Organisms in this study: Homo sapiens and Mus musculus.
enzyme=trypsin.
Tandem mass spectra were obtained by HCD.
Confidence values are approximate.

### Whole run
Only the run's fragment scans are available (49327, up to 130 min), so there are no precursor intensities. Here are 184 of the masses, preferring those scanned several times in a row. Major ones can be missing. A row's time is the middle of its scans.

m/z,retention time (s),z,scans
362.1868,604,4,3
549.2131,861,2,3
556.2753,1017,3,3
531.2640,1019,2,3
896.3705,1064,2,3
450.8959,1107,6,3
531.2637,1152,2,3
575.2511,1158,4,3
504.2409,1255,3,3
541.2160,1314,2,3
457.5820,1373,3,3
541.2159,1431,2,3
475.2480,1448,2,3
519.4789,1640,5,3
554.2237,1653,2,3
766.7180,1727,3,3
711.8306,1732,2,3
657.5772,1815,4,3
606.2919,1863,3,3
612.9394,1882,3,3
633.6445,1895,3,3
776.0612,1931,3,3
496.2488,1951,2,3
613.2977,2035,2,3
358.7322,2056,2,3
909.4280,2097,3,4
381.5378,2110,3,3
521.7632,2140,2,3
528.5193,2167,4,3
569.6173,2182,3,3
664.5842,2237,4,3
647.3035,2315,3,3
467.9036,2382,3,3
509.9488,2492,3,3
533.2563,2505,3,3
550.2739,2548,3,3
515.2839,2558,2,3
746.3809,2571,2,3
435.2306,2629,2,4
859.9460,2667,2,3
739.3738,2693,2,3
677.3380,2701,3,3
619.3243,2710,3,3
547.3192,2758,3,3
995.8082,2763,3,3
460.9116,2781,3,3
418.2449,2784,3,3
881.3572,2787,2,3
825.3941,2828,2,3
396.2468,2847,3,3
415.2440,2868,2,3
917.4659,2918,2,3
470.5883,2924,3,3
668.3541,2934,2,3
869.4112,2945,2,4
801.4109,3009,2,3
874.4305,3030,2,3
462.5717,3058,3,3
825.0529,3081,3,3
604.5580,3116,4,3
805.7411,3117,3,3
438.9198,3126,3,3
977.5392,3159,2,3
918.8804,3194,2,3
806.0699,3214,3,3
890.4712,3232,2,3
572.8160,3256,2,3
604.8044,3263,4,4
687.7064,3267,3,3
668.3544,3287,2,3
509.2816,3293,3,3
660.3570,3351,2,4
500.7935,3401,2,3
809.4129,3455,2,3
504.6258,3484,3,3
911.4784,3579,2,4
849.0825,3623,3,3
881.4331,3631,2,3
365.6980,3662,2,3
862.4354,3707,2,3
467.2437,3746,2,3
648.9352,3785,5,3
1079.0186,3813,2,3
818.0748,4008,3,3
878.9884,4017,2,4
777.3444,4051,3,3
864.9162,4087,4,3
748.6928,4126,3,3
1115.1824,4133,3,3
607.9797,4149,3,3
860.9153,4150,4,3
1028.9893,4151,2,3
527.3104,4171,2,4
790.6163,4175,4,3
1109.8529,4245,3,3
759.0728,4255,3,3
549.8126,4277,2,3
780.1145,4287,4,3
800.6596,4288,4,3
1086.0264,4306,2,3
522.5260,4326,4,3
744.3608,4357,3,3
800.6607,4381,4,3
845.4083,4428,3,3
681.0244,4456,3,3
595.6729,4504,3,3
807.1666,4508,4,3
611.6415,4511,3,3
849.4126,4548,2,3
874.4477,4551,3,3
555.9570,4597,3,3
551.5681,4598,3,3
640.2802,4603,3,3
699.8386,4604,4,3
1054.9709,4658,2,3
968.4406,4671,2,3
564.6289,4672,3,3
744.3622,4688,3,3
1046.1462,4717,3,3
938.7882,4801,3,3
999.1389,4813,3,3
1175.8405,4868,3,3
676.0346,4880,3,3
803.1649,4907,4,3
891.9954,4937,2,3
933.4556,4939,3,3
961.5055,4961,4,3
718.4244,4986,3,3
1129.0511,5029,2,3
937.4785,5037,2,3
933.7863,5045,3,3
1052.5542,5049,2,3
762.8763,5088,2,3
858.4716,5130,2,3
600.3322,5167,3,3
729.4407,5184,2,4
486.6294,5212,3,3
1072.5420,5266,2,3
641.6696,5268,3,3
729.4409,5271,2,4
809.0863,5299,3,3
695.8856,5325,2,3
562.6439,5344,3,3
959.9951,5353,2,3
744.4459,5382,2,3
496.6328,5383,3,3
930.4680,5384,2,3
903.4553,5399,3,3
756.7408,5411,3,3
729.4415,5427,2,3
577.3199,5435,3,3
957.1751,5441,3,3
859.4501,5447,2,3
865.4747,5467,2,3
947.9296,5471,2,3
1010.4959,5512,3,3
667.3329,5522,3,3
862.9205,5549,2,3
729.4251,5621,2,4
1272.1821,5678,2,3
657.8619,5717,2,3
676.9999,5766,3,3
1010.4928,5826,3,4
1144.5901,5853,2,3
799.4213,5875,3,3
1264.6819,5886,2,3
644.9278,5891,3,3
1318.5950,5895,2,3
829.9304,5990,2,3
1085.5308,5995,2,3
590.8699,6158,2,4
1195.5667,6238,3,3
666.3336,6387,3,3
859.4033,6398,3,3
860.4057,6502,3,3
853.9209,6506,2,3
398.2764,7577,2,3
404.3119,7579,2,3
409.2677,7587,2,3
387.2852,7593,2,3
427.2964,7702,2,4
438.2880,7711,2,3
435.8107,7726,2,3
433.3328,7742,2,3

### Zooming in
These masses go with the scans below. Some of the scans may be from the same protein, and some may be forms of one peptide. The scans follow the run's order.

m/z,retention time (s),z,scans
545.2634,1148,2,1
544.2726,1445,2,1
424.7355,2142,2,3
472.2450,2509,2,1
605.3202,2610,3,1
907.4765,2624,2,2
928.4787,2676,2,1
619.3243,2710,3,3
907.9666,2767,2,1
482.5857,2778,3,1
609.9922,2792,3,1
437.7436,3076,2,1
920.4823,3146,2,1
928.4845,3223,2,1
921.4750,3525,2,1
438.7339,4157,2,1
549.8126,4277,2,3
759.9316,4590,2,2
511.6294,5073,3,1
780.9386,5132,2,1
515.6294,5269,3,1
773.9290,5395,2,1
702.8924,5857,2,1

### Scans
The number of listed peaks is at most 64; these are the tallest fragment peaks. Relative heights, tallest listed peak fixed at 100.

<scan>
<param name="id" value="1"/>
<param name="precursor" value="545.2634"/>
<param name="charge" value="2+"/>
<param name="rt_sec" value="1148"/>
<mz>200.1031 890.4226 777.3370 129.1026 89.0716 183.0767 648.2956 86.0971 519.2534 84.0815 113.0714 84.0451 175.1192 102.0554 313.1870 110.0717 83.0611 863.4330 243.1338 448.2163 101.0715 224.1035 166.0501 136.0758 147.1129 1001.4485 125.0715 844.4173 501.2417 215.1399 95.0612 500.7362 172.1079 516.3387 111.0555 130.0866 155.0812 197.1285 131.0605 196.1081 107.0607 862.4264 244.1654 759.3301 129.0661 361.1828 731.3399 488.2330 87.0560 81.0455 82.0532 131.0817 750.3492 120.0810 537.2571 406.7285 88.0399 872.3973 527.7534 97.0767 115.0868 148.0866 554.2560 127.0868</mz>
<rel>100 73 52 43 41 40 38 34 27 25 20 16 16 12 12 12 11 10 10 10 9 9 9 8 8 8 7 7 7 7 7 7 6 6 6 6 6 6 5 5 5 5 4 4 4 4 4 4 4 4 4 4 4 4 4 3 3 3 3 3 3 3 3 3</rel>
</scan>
Labelled peaks: y1 at 175.1192, y3 at 361.1828, y4 at 448.2163, y5 at 519.2534, y6 at 648.2956, y7 at 777.3370, y8 at 890.4226, b2 at 200.1031, b3 at 313.1870, y5-H2O at 501.2417, y7-H2O at 759.3301, y9-NH3 at 1001.4485, y9-H2O++ at 500.7362, b2-NH3 at 183.0767, a2 at 172.1079, internal-LE-CO at 215.1399, internal-LE at 243.1338, E-H2O immonium at 84.0451, L/I immonium at 86.0971, Q immonium at 101.0715, E immonium at 102.0554
Sequence: AQLEEASS(fo)AR
P(correct): 85%
Protein: Alpha-internexin (INA, Q16352)

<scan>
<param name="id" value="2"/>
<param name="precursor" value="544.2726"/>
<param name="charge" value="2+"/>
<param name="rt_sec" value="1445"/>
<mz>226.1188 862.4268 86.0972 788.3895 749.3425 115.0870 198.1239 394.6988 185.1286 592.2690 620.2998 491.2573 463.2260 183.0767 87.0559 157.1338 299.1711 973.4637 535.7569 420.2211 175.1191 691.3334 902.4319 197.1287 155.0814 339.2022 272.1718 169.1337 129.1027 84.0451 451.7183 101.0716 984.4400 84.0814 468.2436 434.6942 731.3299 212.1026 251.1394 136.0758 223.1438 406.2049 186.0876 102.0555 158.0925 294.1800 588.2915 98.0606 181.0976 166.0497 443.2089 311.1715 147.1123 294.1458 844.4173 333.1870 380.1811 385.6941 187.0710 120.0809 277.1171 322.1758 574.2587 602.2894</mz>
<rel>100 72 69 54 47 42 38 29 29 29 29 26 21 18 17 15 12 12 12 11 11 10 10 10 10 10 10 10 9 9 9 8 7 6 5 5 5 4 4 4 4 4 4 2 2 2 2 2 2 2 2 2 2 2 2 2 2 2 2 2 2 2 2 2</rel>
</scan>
Labelled peaks: y1 at 175.1191, y3 at 333.1870, y4 at 420.2211, y5 at 491.2573, y6 at 620.2998, y7 at 749.3425, y8 at 862.4268, b1 at 98.0606, b2 at 226.1188, b3 at 339.2022, b4 at 468.2436, y1-NH3 at 158.0925, y6-H2O at 602.2894, y7-H2O at 731.3299, y8-H2O at 844.4173, y9-NH3 at 973.4637, b3-NH3 at 322.1758, a2 at 198.1239, p-NH3++ at 535.7569, E-H2O immonium at 84.0451, L/I immonium at 86.0972, Q immonium at 101.0716, E immonium at 102.0555
Sequence: (+26)-AQLEEASSAR
P(correct): 85%
Protein: Alpha-internexin (INA, Q16352)

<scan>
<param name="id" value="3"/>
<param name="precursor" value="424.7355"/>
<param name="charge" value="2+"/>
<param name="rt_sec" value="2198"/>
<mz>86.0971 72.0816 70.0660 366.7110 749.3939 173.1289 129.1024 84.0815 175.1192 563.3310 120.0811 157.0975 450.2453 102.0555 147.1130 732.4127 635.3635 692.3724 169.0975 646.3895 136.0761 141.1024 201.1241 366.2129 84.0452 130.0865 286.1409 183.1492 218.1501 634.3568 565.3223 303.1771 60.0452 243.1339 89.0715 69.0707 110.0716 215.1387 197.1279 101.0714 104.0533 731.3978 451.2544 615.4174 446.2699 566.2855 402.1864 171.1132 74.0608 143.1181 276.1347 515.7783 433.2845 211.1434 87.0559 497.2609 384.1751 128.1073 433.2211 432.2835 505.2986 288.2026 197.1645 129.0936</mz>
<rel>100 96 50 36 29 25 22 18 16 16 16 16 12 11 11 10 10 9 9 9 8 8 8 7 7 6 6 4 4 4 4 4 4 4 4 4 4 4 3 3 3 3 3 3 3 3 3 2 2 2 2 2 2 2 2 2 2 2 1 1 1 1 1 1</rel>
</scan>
Labelled peaks: y1 at 175.1192, y2 at 303.1771, y3 at 450.2453, y4 at 563.3310, y5 at 692.3724, y6 at 749.3939, b2 at 157.0975, b3 at 286.1409, y3-NH3 at 433.2211, a2 at 129.1024, internal-EL-CO at 215.1387, internal-EL at 243.1339, internal-FQ at 276.1347, V immonium at 72.0816, E-H2O immonium at 84.0452, L/I immonium at 86.0971, Q immonium at 101.0714, E immonium at 102.0555, F immonium at 120.0811
Sequence: VGELFQR
P(correct): 99%
Protein: Alpha-internexin (INA, Q16352)

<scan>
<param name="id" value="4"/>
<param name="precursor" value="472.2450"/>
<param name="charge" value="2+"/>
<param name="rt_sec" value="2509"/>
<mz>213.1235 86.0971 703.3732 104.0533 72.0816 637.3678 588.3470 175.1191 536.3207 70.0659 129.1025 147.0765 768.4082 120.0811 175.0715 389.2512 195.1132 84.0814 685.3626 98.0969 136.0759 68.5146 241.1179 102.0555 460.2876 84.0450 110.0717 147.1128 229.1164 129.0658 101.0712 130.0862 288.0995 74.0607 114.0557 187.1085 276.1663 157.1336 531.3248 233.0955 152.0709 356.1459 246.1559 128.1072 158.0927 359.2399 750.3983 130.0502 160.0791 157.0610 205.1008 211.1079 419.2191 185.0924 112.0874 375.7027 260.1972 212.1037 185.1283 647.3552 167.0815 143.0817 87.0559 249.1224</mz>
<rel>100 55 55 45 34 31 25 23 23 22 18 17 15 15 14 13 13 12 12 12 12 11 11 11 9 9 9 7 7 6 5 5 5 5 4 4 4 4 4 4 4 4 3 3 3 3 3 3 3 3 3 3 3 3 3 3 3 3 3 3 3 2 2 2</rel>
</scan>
Labelled peaks: y1 at 175.1191, y2 at 246.1559, y3 at 359.2399, y4 at 460.2876, y5 at 531.3248, y6 at 588.3470, y7 at 703.3732, b2 at 241.1179, b3 at 356.1459, y1-NH3 at 158.0927, y7-H2O at 685.3626, a1 at 114.0557, a2 at 213.1235, internal-GA-CO at 101.0712, internal-GA at 129.0658, internal-LA-CO at 157.1336, internal-LA at 185.1283, V immonium at 72.0816, T immonium at 74.0607, L/I immonium at 86.0971, R-NH3 immonium at 112.0874
Sequence: (+26)-DVDGATLAR
P(correct): 75%
Protein: Alpha-internexin (INA, Q16352), if the peptide is right

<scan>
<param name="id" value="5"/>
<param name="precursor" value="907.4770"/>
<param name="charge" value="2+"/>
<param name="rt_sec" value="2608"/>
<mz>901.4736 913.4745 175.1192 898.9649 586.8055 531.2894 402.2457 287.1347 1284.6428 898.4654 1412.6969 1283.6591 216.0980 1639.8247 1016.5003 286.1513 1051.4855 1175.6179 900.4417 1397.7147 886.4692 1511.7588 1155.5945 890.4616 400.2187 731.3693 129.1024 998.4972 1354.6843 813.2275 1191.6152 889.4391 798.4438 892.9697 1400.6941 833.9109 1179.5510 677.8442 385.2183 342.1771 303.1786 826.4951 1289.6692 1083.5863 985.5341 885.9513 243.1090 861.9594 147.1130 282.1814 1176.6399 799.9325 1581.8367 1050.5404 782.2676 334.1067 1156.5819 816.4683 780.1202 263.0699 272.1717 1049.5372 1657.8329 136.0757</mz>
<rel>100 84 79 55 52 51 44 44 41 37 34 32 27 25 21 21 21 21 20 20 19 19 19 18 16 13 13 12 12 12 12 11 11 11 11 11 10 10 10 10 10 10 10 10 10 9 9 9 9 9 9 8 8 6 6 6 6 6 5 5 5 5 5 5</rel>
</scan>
Labelled peaks: y1 at 175.1192, y2 at 303.1786, y3 at 402.2457, y4 at 531.2894, y6 at 731.3693, y8 at 901.4736, y9 at 1016.5003, y10++ at 586.8055, y14++ at 799.9325, b2 at 216.0980, b3 at 287.1347, b4 at 400.2187, b7 at 798.4438, b8 at 913.4745, b10 at 1083.5863, b12 at 1283.6591, b13 at 1412.6969, b14 at 1511.7588, b15 at 1639.8247, y2-NH3 at 286.1513, y3-NH3 at 385.2183, y9-H2O at 998.4972, y12-NH3 at 1397.7147, y14-NH3 at 1581.8367, p-H2O++ at 898.4654, p-NH3++ at 898.9649
Sequence: SQALLERDGLAEEVQR
P(correct): 99%
Protein: Alpha-internexin (INA, Q16352)

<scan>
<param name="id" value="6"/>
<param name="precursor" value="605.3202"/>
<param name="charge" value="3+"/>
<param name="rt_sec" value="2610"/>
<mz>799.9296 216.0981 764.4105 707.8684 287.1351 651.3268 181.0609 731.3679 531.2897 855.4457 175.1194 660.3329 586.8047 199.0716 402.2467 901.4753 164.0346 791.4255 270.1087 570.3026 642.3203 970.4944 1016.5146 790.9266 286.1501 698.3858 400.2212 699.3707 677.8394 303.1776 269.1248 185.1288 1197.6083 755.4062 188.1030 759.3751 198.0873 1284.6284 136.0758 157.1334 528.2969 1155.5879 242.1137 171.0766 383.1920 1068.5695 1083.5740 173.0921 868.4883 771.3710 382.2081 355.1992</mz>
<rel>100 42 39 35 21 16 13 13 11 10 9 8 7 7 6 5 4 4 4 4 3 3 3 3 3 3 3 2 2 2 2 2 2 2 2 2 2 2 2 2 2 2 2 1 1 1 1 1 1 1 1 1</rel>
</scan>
The same neutral mass as scan 5, at another charge and at about the same time. Shared peaks include scan 5's y1, y2, y3, y4, y6, y8, y10++ and y14++.
Labelled peaks: y1 at 175.1194, y2 at 303.1776, y3 at 402.2467, y4 at 531.2897, y5 at 660.3329, y6 at 731.3679, y8 at 901.4753, y10++ at 586.8047, y11++ at 651.3268, y12++ at 707.8684, y13++ at 764.4105, y14++ at 799.9296, b2 at 216.0981, b3 at 287.1351, b4 at 400.2212, b9 at 970.4944, b10 at 1083.5740, y2-NH3 at 286.1501, y11-NH3 at 1284.6284, y13-H2O++ at 755.4062, y14-H2O++ at 790.9266, y15-NH3++ at 855.4457, b2-H2O at 198.0873, b2-NH3 at 199.0716, b3-H2O at 269.1248, b3-NH3 at 270.1087, b4-H2O at 382.2081, b4-NH3 at 383.1920, a2 at 188.1030, internal-AL-CO at 157.1334, internal-AL at 185.1288, y14-H2O++ M+1 at 791.4255
Sequence: SQALLERDGLAEEVQR
P(correct): 99%
Protein: Alpha-internexin (INA, Q16352)

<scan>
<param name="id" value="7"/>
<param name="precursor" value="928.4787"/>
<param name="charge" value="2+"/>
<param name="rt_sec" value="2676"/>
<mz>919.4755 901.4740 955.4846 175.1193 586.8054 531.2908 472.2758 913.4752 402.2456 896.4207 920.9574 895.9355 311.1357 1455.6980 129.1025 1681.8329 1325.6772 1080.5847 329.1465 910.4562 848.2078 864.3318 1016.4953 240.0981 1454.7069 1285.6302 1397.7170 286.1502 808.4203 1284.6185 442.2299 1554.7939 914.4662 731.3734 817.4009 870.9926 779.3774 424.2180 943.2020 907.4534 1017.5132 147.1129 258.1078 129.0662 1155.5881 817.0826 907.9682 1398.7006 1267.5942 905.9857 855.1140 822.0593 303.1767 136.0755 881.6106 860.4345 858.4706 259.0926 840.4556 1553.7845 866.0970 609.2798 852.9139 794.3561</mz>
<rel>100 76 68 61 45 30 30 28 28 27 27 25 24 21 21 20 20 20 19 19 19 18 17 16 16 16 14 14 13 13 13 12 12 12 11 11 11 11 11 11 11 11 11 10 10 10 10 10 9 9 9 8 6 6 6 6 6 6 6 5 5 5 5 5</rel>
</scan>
Compared with scan 5, the neutral mass is about 42.00 Da heavier. Recurring here: scan 5's y1, y2, y3, y4, y6, y8, y9 and y10++. Shifted by that mass: that scan's b2 to 258.1078, b3 to 329.1465, b4 to 442.2299, b7 to 840.4556, b8 to 955.4846.
Labelled peaks: y1 at 175.1193, y2 at 303.1767, y3 at 402.2456, y4 at 531.2908, y6 at 731.3734, y8 at 901.4740, y9 at 1016.4953, y10++ at 586.8054, b2 at 258.1078, b3 at 329.1465, b4 at 442.2299, b7 at 840.4556, b8 at 955.4846, b12 at 1325.6772, b13 at 1454.7069, b14 at 1553.7845, b15 at 1681.8329, y2-NH3 at 286.1502, y10-NH3 at 1155.5881, y11-NH3 at 1284.6185, y12-NH3 at 1397.7170, b2-H2O at 240.0981, b3-H2O at 311.1357, b4-H2O at 424.2180, p-H2O++ at 919.4755, internal-EE at 259.0926, y11-NH3 M+1 at 1285.6302, b13 M+1 at 1455.6980
Sequence: (ac)-SQALLERDGLAEEVQR
P(correct): 85%
Protein: Alpha-internexin (INA, Q16352)

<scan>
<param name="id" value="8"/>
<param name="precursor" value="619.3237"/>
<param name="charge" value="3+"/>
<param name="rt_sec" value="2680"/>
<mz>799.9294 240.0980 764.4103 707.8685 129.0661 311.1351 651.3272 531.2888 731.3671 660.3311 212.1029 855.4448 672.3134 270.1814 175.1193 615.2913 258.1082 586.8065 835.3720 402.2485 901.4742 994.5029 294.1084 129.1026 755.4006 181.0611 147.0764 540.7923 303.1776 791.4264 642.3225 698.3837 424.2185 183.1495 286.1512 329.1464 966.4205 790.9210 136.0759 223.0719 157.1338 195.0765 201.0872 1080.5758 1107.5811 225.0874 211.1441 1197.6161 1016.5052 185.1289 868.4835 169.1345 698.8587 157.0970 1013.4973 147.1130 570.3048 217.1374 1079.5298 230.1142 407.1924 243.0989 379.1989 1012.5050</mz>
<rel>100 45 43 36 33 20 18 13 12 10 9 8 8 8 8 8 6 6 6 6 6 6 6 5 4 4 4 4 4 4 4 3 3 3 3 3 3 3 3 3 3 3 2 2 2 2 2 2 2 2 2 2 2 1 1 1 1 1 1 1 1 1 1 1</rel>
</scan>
The same neutral mass as scan 7, at another charge and at about the same time. Recurring here: scan 7's y1, y2, y3, y4, y6, y8, y9 and y10++.
Labelled peaks: y1 at 175.1193, y2 at 303.1776, y3 at 402.2485, y4 at 531.2888, y5 at 660.3311, y6 at 731.3671, y8 at 901.4742, y9 at 1016.5052, y10++ at 586.8065, y11++ at 651.3272, y12++ at 707.8685, y13++ at 764.4103, y14++ at 799.9294, b2 at 258.1082, b3 at 329.1464, b9 at 1012.5050, y2-NH3 at 286.1512, y5-H2O at 642.3225, y12-H2O++ at 698.8587, y13-H2O++ at 755.4006, y14-H2O++ at 790.9210, y15-NH3++ at 855.4448, b2-H2O at 240.0980, b3-H2O at 311.1351, b4-H2O at 424.2185, b9-H2O at 994.5029, b10-H2O at 1107.5811, a2 at 230.1142, internal-AL-CO at 157.1338, internal-AL at 185.1289, internal-AE at 201.0872, y14-H2O++ M+1 at 791.4264
Sequence: (ac)-SQALLERDGLAEEVQR
P(correct): 90%
Protein: Alpha-internexin (INA, Q16352)

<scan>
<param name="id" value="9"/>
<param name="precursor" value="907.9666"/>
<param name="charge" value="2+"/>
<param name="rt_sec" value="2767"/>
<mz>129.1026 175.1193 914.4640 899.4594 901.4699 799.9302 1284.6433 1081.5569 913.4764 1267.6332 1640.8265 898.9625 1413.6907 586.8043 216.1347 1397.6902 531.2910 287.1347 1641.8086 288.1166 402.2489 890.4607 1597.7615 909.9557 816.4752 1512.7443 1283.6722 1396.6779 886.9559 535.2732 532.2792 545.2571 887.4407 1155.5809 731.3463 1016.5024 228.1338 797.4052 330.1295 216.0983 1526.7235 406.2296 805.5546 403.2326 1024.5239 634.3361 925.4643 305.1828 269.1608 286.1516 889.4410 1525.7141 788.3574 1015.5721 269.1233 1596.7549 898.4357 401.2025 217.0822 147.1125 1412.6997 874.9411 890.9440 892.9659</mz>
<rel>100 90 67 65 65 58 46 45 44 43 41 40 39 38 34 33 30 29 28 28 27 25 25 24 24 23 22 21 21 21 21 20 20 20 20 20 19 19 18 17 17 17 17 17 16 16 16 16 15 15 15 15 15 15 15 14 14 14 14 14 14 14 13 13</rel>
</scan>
Against scan 5, the neutral mass is about 0.98 Da heavier. Recurring here: scan 5's y1, y3, y4, y8, y9, y10++ and y14++. Moved by the same mass: that scan's b2 to 217.0822, b3 to 288.1166, b4 to 401.2025, b8 to 914.4640, b12 to 1284.6433.
Labelled peaks: y1 at 175.1193, y3 at 402.2489, y4 at 531.2910, y8 at 901.4699, y9 at 1016.5024, y10++ at 586.8043, y14++ at 799.9302, b2 at 217.0822, b3 at 288.1166, b4 at 401.2025, b8 at 914.4640, b11 at 1155.5809, b12 at 1284.6433, b13 at 1413.6907, b14 at 1512.7443, b15 at 1640.8265, y2-NH3 at 286.1516, y12-NH3 at 1397.6902, b12-NH3 at 1267.6332, b13-NH3 at 1396.6779, p-H2O++ at 898.9625, p-NH3++ at 899.4594, internal-VQ at 228.1338, internal-AEE at 330.1295
Sequence: SQ(deam)ALLERDGLAEEVQR
P(correct): 98%
Protein: Alpha-internexin (INA, Q16352)

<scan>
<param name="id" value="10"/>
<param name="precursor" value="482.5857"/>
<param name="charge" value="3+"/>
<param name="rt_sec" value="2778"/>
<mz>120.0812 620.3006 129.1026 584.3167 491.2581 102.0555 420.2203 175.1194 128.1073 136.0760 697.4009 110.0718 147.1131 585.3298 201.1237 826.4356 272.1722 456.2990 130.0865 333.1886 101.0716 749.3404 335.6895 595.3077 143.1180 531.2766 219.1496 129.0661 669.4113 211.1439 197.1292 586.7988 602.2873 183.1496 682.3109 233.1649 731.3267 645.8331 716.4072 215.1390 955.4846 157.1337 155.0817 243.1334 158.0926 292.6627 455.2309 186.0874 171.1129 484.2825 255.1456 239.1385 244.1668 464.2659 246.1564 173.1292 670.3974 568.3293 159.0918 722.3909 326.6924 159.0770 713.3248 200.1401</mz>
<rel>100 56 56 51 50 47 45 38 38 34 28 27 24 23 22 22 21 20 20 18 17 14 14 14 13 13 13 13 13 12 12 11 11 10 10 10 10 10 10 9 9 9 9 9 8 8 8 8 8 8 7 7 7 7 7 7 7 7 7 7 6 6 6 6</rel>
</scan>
Against scan 2, this peptide measures about 358.20 Da heavier. Shared peaks include that scan's y1, y3, y4, y5, y6 and y7. Shifted by that mass: that scan's b2 to 584.3167 (b5 here), b3 to 697.4009 (b6 here), b4 to 826.4356 (b7 here).
Labelled peaks: y1 at 175.1194, y2 at 246.1564, y3 at 333.1886, y4 at 420.2203, y5 at 491.2581, y6 at 620.3006, y7 at 749.3404, b5 at 584.3167, b5++ at 292.6627, b6 at 697.4009, b7 at 826.4356, b8 at 955.4846, y1-NH3 at 158.0926, y6-H2O at 602.2873, y7-H2O at 731.3267, a2 at 201.1237, Q immonium at 101.0716, E immonium at 102.0555
Sequence: DLRAQLEEASSAR
P(correct): 99%
Protein: Alpha-internexin (INA, Q16352)

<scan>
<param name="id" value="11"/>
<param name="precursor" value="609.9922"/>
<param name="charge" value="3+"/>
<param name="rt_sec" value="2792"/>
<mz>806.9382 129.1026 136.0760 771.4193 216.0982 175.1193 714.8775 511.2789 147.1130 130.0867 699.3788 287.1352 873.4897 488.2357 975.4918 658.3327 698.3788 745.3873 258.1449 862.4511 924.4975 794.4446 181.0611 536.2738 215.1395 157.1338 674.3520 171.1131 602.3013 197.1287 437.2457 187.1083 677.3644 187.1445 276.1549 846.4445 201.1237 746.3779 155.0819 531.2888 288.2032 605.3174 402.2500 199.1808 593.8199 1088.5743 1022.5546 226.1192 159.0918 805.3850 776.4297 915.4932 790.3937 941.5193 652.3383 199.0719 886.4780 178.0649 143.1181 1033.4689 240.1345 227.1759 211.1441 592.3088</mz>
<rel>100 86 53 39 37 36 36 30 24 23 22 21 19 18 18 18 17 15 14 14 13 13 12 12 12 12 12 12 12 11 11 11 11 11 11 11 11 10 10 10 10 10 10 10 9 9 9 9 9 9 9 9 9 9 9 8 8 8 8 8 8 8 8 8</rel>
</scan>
Compared with scan 5, the neutral mass is about 14.02 Da heavier. Shared peaks include scan 5's b2, b3, y1, y3 and y4. Shifted by that mass, divided by the ion's charge: scan 5's y6 to 745.3873, y8 to 915.4932, y10++ to 593.8199, y14++ to 806.9382.
Labelled peaks: y1 at 175.1193, y3 at 402.2500, y4 at 531.2888, y5 at 674.3520, y6 at 745.3873, y8 at 915.4932, y10++ at 593.8199, y11++ at 658.3327, y12++ at 714.8775, y13++ at 771.4193, y14++ at 806.9382, b2 at 216.0982, b3 at 287.1352, y15-NH3++ at 862.4511, b2-NH3 at 199.0719
Sequence: SQALLERDGLAE(me)EVQR
P(correct): 85%
Protein: Alpha-internexin (INA, Q16352)

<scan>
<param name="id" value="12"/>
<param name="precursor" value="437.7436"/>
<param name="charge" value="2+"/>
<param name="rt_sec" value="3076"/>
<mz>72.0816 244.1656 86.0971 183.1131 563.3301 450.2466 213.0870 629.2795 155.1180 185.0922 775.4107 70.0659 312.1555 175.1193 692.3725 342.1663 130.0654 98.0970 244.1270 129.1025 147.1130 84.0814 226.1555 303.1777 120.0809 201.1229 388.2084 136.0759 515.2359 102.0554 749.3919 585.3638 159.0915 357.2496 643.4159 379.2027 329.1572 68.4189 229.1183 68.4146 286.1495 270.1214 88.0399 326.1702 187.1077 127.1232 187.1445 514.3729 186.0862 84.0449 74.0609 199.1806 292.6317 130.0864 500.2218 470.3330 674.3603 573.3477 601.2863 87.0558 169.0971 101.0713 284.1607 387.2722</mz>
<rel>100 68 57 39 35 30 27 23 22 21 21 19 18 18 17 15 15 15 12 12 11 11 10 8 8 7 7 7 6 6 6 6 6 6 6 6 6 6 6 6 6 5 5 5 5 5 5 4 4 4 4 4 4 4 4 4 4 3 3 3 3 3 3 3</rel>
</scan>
Compared with scan 3, this peptide measures about 26.02 Da heavier. Recurring here: that scan's y1, y2, y3, y4, y5 and y6. Moved by the same mass: scan 3's b2 to 183.1131, b3 to 312.1555.
Labelled peaks: y1 at 175.1193, y2 at 303.1777, y3 at 450.2466, y4 at 563.3301, y5 at 692.3725, y6 at 749.3919, b2 at 183.1131, b3 at 312.1555, y2-NH3 at 286.1495, y5-H2O at 674.3603, a1 at 98.0970, a2 at 155.1180, a3 at 284.1607, V immonium at 72.0816, E-H2O immonium at 84.0449, L/I immonium at 86.0971, Q immonium at 101.0713, E immonium at 102.0554, F immonium at 120.0809
Sequence: (+26)-VGELFQR
P(correct): 65%
Protein: Alpha-internexin (INA, Q16352), if the peptide is right

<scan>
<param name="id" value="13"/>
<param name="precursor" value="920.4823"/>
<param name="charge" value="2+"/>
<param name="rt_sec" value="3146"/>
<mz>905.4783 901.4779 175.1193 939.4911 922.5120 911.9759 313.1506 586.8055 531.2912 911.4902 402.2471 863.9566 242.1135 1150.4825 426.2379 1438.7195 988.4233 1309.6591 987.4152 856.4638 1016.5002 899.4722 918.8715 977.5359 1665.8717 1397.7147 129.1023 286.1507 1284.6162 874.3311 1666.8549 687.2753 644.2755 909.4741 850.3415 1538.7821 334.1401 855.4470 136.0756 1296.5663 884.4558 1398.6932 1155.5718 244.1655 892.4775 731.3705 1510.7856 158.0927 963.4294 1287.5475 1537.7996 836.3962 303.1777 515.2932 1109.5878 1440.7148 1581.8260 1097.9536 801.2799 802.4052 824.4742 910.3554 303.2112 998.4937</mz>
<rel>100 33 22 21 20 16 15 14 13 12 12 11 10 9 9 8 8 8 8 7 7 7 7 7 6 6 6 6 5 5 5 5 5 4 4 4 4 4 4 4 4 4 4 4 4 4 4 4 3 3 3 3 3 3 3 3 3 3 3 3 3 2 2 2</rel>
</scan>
Relative to scan 5, the neutral mass is about 26.01 Da heavier. Shared peaks include that scan's y1, y2, y3, y4, y6, y8, y9 and y10++. Shifted by that mass: that scan's b2 to 242.1135, b3 to 313.1506, b4 to 426.2379, b8 to 939.4911, b10 to 1109.5878.
Labelled peaks: y1 at 175.1193, y2 at 303.1777, y3 at 402.2471, y4 at 531.2912, y6 at 731.3705, y8 at 901.4779, y9 at 1016.5002, y10++ at 586.8055, y15++ at 863.9566, b2 at 242.1135, b3 at 313.1506, b4 at 426.2379, b7 at 824.4742, b8 at 939.4911, b10 at 1109.5878, b12 at 1309.6591, b13 at 1438.7195, b14 at 1537.7996, y1-NH3 at 158.0927, y2-NH3 at 286.1507, y8-NH3 at 884.4558, y9-H2O at 998.4937, y10-NH3 at 1155.5718, y11-NH3 at 1284.6162, y12-NH3 at 1397.7147, y13-NH3 at 1510.7856, y14-NH3 at 1581.8260, y15-NH3++ at 855.4470, p-H2O++ at 911.4902, p-NH3++ at 911.9759
Sequence: (+26)-SQALLERDGLAEEVQR
P(correct): 85%
Protein: Alpha-internexin (INA, Q16352)

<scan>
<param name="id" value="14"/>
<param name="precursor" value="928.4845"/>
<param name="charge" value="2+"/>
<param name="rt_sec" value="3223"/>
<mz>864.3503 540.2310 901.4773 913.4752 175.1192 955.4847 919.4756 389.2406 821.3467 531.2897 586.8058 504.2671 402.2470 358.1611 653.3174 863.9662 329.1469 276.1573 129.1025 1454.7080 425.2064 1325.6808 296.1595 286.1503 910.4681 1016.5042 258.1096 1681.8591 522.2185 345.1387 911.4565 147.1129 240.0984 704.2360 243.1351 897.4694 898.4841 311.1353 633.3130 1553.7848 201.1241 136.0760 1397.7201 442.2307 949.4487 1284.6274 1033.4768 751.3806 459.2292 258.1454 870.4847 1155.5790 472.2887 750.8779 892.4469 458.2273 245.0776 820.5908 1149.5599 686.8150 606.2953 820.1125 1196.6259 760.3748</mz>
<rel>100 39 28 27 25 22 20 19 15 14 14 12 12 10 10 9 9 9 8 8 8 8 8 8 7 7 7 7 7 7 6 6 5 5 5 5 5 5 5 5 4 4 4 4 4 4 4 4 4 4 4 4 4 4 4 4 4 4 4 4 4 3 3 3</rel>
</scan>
Same neutral mass as scan 8, at another charge, but 9 min later. Shared peaks include scan 8's b2, b3, y1, y3, y4, y8, y9 and y10++.
Labelled peaks: y1 at 175.1192, y3 at 402.2470, y4 at 531.2897, y8 at 901.4773, y9 at 1016.5042, y10++ at 586.8058, y15++ at 863.9662, b2 at 258.1096, b3 at 329.1469, b4 at 442.2307, b8 at 955.4847, b11 at 1196.6259, b12 at 1325.6808, b13 at 1454.7080, b14 at 1553.7848, b15 at 1681.8591, y2-NH3 at 286.1503, y10-NH3 at 1155.5790, y11-NH3 at 1284.6274, b2-H2O at 240.0984, b3-H2O at 311.1353, b4-NH3 at 425.2064, p-H2O++ at 919.4756, internal-EEV at 358.1611
Sequence: (ac)-SQALLERDGLAEEVQR
P(correct): 80%
Protein: Alpha-internexin (INA, Q16352), if the peptide is right

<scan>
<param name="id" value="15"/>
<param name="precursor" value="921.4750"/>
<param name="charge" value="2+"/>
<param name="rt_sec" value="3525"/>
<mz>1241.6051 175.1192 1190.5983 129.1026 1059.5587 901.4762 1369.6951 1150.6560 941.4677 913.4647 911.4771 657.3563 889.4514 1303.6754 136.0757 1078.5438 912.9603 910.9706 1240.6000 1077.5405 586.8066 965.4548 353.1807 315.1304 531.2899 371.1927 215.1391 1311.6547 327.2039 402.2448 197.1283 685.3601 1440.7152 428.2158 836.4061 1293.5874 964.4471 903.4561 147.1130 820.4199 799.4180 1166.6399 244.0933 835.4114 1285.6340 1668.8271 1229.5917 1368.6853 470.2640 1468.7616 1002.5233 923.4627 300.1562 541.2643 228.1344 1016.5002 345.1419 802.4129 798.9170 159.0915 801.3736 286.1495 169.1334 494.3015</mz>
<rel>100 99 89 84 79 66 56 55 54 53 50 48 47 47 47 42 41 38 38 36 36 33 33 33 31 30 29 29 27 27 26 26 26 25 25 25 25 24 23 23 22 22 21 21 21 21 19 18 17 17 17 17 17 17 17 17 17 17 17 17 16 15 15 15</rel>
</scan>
Compared with scan 5, the neutral mass is about 28.00 Da heavier. Recurring here: that scan's y1, y3, y4, y8, y9 and y10++. Shifted by that mass: that scan's b2 to 244.0933, b3 to 315.1304, b4 to 428.2158, b8 to 941.4677, b12 to 1311.6547.
Labelled peaks: y1 at 175.1192, y3 at 402.2448, y4 at 531.2899, y8 at 901.4762, y9 at 1016.5002, y10++ at 586.8066, b2 at 244.0933, b3 at 315.1304, b4 at 428.2158, b8 at 941.4677, b12 at 1311.6547, y2-NH3 at 286.1495, b8-H2O at 923.4627, p-NH3++ at 912.9603, internal-GLAE at 371.1927, p-NH3++ M+1 at 913.4647
Sequence: S(fo)QALLERDGLAEEVQR
P(correct): 50%
Alternative assignments: (fo)-SQALLERDGLAEEVQR (confidence 35%)
Protein: Alpha-internexin (INA, Q16352)

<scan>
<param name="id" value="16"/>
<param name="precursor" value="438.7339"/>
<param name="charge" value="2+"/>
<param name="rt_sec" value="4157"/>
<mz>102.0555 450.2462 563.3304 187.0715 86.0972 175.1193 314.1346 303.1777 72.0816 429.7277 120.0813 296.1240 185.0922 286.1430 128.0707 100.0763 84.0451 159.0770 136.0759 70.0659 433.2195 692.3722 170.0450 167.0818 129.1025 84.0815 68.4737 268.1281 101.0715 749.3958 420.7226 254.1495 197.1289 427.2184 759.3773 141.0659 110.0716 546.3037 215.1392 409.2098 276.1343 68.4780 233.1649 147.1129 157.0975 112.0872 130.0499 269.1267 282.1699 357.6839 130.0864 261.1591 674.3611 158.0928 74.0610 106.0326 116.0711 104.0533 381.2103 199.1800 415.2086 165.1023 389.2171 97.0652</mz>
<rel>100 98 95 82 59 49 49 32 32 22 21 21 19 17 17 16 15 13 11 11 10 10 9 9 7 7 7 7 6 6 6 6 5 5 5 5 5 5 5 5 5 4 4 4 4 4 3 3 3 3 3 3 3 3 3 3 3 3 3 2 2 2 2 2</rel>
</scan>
Against scan 3, the neutral mass is about 28.00 Da heavier. The peaks in common include scan 3's y1, y2, y3, y4, y5 and y6. Shifted by that mass: scan 3's b2 to 185.0922, b3 to 314.1346.
Labelled peaks: y1 at 175.1193, y2 at 303.1777, y3 at 450.2462, y4 at 563.3304, y4++ at 282.1699, y5 at 692.3722, y6 at 749.3958, b1 at 128.0707, b2 at 185.0922, b3 at 314.1346, b4 at 427.2184, y1-NH3 at 158.0928, y3-NH3 at 433.2195, y4-NH3 at 546.3037, y5-H2O at 674.3611, b2-H2O at 167.0818, b3-H2O at 296.1240, b4-H2O at 409.2098, a1 at 100.0763, a2 at 157.0975, a3 at 286.1430, p-H2O++ at 429.7277, internal-GE-CO at 159.0770, internal-GE at 187.0715, internal-LF-CO at 233.1649, internal-LF at 261.1591, internal-FQ at 276.1343, internal-LFQ at 389.2171, V immonium at 72.0816, E-H2O immonium at 84.0451, L/I immonium at 86.0972, Q immonium at 101.0715, E immonium at 102.0555, R-NH3 immonium at 112.0872, F immonium at 120.0813
Sequence: (fo)-VGELFQR
P(correct): 90%
Protein: Alpha-internexin (INA, Q16352)

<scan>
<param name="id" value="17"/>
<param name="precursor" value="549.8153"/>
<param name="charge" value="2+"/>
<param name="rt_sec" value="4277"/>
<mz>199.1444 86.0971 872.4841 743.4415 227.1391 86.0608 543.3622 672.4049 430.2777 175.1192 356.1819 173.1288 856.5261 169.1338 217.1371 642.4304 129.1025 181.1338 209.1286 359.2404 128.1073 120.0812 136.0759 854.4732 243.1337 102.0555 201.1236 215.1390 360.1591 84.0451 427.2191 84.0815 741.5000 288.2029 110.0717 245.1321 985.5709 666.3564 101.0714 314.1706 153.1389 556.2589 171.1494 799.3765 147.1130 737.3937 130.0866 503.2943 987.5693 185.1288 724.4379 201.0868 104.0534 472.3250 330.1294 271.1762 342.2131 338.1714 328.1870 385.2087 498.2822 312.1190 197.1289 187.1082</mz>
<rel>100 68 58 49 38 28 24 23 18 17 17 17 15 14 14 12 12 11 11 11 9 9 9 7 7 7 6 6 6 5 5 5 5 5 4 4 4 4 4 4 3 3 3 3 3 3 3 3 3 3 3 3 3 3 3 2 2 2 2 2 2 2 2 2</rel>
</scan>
Labelled peaks: y1 at 175.1192, y2 at 288.2029, y3 at 359.2404, y4 at 430.2777, y5 at 543.3622, y6 at 672.4049, y7 at 743.4415, y8 at 872.4841, y9 at 985.5709, b2 at 227.1391, b3 at 356.1819, b4 at 427.2191, b5 at 556.2589, y2-NH3 at 271.1762, y3-NH3 at 342.2131, y8-H2O at 854.4732, b2-H2O at 209.1286, b3-H2O at 338.1714, a1 at 86.0608, a2 at 199.1444, a3 at 328.1870, internal-LA at 185.1288, internal-EA at 201.0868, internal-LE-CO at 215.1390, internal-LE at 243.1337, internal-EAE-H2O at 312.1190, internal-LEA at 314.1706, internal-EAE at 330.1294, internal-AELA at 385.2087, E-H2O immonium at 84.0451, L/I immonium at 86.0971, E immonium at 102.0555
Sequence: (ac)-ALEAELAALR
P(correct): 80%
Protein: Alpha-internexin (INA, Q16352), if the peptide is right

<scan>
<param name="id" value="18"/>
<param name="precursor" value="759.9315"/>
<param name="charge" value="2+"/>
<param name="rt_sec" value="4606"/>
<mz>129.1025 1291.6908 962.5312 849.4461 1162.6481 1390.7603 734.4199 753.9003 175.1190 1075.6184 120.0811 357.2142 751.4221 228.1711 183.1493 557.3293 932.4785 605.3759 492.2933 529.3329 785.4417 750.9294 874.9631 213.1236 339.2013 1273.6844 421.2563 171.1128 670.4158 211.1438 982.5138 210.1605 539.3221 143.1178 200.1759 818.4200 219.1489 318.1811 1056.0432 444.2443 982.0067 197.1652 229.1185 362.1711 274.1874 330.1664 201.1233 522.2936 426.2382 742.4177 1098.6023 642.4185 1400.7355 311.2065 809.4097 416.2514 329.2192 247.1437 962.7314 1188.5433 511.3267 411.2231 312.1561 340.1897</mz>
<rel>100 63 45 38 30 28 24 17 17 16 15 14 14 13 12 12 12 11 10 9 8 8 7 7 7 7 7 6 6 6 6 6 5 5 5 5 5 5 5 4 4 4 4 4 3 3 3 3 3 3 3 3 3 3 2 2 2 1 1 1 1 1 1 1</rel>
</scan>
Labelled peaks: y1 at 175.1190, y2 at 274.1874, y3 at 421.2563, y4 at 492.2933, y5 at 605.3759, y6 at 734.4199, y7 at 849.4461, y8 at 962.5312, y9 at 1075.6184, y10 at 1162.6481, y11 at 1291.6908, y12 at 1390.7603, b2 at 228.1711, b3 at 357.2142, b4 at 444.2443, b5 at 557.3293, b6 at 670.4158, b7 at 785.4417, b10 at 1098.6023, y11-H2O at 1273.6844, b2-H2O at 210.1605, b2-NH3 at 211.1438, b3-H2O at 339.2013, b3-NH3 at 340.1897, b4-H2O at 426.2382, b5-H2O at 539.3221, a2 at 200.1759, a3 at 329.2192, a4 at 416.2514, a5 at 529.3329, a6 at 642.4185, p-H2O++ at 750.9294, p-NH3++ at 751.4221, internal-SL at 201.1233, internal-FV-CO at 219.1489, internal-VE at 229.1185, internal-FV at 247.1437, internal-ESL-H2O at 312.1561, internal-AFV at 318.1811, internal-ESL at 330.1664, F immonium at 120.0811
Sequence: KVESLLDELAFVR
P(correct): 99%
Protein: Alpha-internexin (INA, Q16352)

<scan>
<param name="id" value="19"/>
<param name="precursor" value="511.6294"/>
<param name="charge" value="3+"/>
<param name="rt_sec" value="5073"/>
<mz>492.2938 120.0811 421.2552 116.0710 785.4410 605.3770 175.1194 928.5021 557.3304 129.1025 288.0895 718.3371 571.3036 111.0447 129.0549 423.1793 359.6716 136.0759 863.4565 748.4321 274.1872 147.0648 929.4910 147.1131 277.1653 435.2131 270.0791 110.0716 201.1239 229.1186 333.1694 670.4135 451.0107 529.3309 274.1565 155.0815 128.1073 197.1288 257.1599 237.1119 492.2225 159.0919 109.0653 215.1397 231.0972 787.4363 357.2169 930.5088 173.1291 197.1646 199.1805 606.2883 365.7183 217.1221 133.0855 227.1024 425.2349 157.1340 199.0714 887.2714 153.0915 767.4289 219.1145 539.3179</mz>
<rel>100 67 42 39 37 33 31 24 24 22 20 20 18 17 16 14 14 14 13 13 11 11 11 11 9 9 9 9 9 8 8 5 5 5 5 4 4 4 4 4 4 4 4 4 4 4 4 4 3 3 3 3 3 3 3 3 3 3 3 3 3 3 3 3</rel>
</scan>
Compared with scan 18, this peptide measures about 14.02 Da heavier. Shared peaks include that scan's b5, b6, b7, y1, y2, y3, y4 and y5. Shifted by that mass: that scan's y6 to 748.4321, y7 to 863.4565.
Labelled peaks: y1 at 175.1194, y2 at 274.1872, y3 at 421.2552, y4 at 492.2938, y5 at 605.3770, y6 at 748.4321, y7 at 863.4565, b3 at 357.2169, b5 at 557.3304, b6 at 670.4135, b7 at 785.4410, b8 at 928.5021, y2-NH3 at 257.1599, y6-H2O++ at 365.7183, b5-H2O at 539.3179, b7-H2O at 767.4289, a5 at 529.3309, internal-SL-CO at 173.1291, internal-SL at 201.1239, internal-AF at 219.1145, internal-VE at 229.1186, F immonium at 120.0811
Sequence: KVESLLDE(me)LAFVR
P(correct): 90%
Protein: Alpha-internexin (INA, Q16352)

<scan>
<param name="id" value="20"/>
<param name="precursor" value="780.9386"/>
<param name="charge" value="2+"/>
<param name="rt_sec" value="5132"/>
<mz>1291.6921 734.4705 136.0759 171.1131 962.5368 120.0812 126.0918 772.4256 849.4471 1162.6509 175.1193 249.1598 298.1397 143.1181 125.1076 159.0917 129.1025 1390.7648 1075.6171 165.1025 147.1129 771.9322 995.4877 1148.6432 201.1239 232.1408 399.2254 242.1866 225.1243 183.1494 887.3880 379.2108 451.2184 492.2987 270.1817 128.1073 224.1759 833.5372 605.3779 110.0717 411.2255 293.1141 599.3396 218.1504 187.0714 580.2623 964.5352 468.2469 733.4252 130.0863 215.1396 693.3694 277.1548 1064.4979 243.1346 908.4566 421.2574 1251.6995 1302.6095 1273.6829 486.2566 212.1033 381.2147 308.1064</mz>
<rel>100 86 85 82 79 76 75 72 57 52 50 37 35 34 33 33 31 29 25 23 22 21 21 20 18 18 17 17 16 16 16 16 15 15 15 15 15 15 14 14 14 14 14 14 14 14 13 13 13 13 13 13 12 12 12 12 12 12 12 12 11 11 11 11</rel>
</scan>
Compared with scan 18, this peptide measures about 42.01 Da heavier. The peaks in common include scan 18's y4, y5, y7, y8, y9, y10, y11 and y12. Shifted by that mass: scan 18's b2 to 270.1817, b3 to 399.2254, b4 to 486.2566, b5 to 599.3396.
Labelled peaks: y1 at 175.1193, y3 at 421.2574, y4 at 492.2987, y5 at 605.3779, y7 at 849.4471, y8 at 962.5368, y9 at 1075.6171, y10 at 1162.6509, y11 at 1291.6921, y12 at 1390.7648, b1 at 171.1131, b2 at 270.1817, b3 at 399.2254, b4 at 486.2566, b5 at 599.3396, y11-H2O at 1273.6829, b3-H2O at 381.2147, b4-H2O at 468.2469, a1 at 143.1181, a2 at 242.1866, p-H2O++ at 771.9322, p-NH3++ at 772.4256, internal-SL at 201.1239, internal-EL-CO at 215.1396, internal-EL-H2O at 225.1243, internal-EL at 243.1346, F immonium at 120.0812
Sequence: (ac)-KVESLLDELAFVR
P(correct): 90%
Protein: Alpha-internexin (INA, Q16352)

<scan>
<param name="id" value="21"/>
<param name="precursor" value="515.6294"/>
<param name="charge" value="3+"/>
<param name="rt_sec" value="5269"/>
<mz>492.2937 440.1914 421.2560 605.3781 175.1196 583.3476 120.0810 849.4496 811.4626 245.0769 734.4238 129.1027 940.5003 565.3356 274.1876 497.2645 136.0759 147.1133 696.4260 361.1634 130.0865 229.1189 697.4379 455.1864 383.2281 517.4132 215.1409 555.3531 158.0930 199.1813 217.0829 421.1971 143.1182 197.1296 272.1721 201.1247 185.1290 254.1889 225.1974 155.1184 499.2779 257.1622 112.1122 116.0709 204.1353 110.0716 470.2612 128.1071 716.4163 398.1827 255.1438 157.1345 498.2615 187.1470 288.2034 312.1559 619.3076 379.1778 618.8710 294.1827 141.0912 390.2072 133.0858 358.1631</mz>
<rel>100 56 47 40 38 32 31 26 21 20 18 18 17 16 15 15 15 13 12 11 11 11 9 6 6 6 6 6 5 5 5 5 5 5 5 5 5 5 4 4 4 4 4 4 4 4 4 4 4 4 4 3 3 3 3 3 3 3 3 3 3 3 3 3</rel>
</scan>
Against scan 18, the neutral mass is about 26.02 Da heavier. Recurring here: scan 18's y1, y2, y3, y4, y5, y6 and y7. Shifted by that mass: scan 18's b2 to 254.1889, b3 to 383.2281, b4 to 470.2612, b5 to 583.3476, b6 to 696.4260.
Labelled peaks: y1 at 175.1196, y2 at 274.1876, y3 at 421.2560, y4 at 492.2937, y5 at 605.3781, y6 at 734.4238, y7 at 849.4496, b1 at 155.1184, b2 at 254.1889, b3 at 383.2281, b4 at 470.2612, b5 at 583.3476, b6 at 696.4260, b7 at 811.4626, b8 at 940.5003, y1-NH3 at 158.0930, y2-NH3 at 257.1622, y6-H2O at 716.4163, b5-H2O at 565.3356, a5 at 555.3531, internal-LA-CO at 157.1345, internal-LA at 185.1290, internal-SL at 201.1247, internal-ES at 217.0829, internal-VE at 229.1189, internal-DE at 245.0769, internal-LDE at 358.1631, F immonium at 120.0810
Sequence: (+26)-KVESLLDELAFVR
P(correct): 80%
Protein: Alpha-internexin (INA, Q16352), if the peptide is right

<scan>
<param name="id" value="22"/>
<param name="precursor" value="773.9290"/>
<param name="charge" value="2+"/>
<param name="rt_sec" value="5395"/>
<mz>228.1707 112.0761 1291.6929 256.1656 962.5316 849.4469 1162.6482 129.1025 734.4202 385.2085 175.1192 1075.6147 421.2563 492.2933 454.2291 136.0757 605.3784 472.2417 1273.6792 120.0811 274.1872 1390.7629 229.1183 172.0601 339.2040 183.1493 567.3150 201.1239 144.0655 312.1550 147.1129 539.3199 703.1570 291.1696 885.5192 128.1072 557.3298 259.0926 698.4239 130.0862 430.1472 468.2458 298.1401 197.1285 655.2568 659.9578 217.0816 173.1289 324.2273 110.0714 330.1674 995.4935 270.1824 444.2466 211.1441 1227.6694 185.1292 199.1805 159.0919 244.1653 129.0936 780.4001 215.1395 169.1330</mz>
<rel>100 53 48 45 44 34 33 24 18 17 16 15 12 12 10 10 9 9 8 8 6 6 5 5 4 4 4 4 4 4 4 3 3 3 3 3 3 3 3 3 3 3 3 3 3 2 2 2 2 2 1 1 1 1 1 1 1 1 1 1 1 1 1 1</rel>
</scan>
Compared with scan 18, the neutral mass is about 27.99 Da heavier. The peaks in common include that scan's y5, y6, y7, y8, y9, y10, y11 and y12. Shifted by that mass: scan 18's b2 to 256.1656, b3 to 385.2085, b4 to 472.2417.
Labelled peaks: y1 at 175.1192, y2 at 274.1872, y3 at 421.2563, y4 at 492.2933, y5 at 605.3784, y6 at 734.4202, y7 at 849.4469, y8 at 962.5316, y9 at 1075.6147, y10 at 1162.6482, y11 at 1291.6929, y12 at 1390.7629, b2 at 256.1656, b3 at 385.2085, b4 at 472.2417, b11 at 1273.6792, b4-H2O at 454.2291, b5-H2O at 567.3150, a1 at 129.1025, a2 at 228.1707, a4 at 444.2466, internal-SL-CO at 173.1289, internal-LA at 185.1292, internal-SL at 201.1239, internal-ES at 217.0816, internal-VE at 229.1183, internal-ESL-H2O at 312.1550, internal-ESL at 330.1674, F immonium at 120.0811
Sequence: K(fo)VESLLDELAFVR
P(correct): 85%
Protein: Alpha-internexin (INA, Q16352)

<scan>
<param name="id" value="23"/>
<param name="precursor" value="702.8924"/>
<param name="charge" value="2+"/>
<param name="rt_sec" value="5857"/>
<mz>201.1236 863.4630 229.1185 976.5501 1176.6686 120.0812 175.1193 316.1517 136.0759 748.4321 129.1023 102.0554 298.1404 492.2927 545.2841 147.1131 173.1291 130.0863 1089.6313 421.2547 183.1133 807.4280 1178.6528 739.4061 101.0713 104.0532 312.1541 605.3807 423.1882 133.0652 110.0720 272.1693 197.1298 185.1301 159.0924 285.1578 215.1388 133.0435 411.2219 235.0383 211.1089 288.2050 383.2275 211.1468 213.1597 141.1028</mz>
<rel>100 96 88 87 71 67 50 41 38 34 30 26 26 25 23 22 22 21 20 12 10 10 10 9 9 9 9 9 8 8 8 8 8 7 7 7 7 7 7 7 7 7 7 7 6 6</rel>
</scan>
Relative to scan 19, the neutral mass is about 128.10 Da lighter. Recurring here: scan 19's y1, y3, y4, y5, y6 and y7. Moved by the same mass: that scan's b3 to 229.1185 (b2 here).
Labelled peaks: y1 at 175.1193, y3 at 421.2547, y4 at 492.2927, y5 at 605.3807, y6 at 748.4321, y7 at 863.4630, y8 at 976.5501, y9 at 1089.6313, y10 at 1176.6686, b2 at 229.1185, b3 at 316.1517, b2-H2O at 211.1089, b3-H2O at 298.1404, b4-H2O at 411.2219, a2 at 201.1236, internal-LA at 185.1301, E immonium at 102.0554, F immonium at 120.0812
Sequence: VESLLDE(me)LAFVR
P(correct): 90%
Protein: Alpha-internexin (INA, Q16352)

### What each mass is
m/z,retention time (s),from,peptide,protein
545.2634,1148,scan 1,AQLEEASS(fo)AR,INA
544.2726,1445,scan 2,(+26)-AQLEEASSAR,INA
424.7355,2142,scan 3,VGELFQR,INA
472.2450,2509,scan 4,(+26)-DVDGATLAR (uncertain),"INA, if the peptide is right"
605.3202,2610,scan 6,SQALLERDGLAEEVQR,INA
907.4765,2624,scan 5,SQALLERDGLAEEVQR,INA
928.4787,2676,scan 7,(ac)-SQALLERDGLAEEVQR,INA
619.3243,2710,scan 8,(ac)-SQALLERDGLAEEVQR,INA
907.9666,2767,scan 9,SQ(deam)ALLERDGLAEEVQR,INA
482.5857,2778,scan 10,DLRAQLEEASSAR,INA
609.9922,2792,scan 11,SQALLERDGLAE(me)EVQR,INA
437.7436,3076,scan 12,(+26)-VGELFQR (uncertain),"INA, if the peptide is right"
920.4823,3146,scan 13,(+26)-SQALLERDGLAEEVQR,INA
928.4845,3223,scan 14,(ac)-SQALLERDGLAEEVQR (uncertain),"INA, if the peptide is right"
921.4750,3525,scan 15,S(fo)QALLERDGLAEEVQR (site uncertain),INA
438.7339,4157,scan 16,(fo)-VGELFQR,INA
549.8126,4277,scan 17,(ac)-ALEAELAALR (uncertain),"INA, if the peptide is right"
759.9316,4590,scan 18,KVESLLDELAFVR,INA
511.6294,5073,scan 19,KVESLLDE(me)LAFVR,INA
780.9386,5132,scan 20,(ac)-KVESLLDELAFVR,INA
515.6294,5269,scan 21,(+26)-KVESLLDELAFVR (uncertain),"INA, if the peptide is right"
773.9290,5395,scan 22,K(fo)VESLLDELAFVR,INA
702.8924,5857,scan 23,VESLLDE(me)LAFVR,INA

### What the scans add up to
- Scans 1, 2, 3, 5, 6, 7, 8, 9, 10, 11, 13, 15, 16, 18, 19, 20, 22 and 23: 6 peptides of Alpha-internexin (INA, Q16352). These scans cover residues 139-145, 149-177 and 216-228 of its 499 residues. Scans 4, 12, 14, 17 and 21 may belong here too.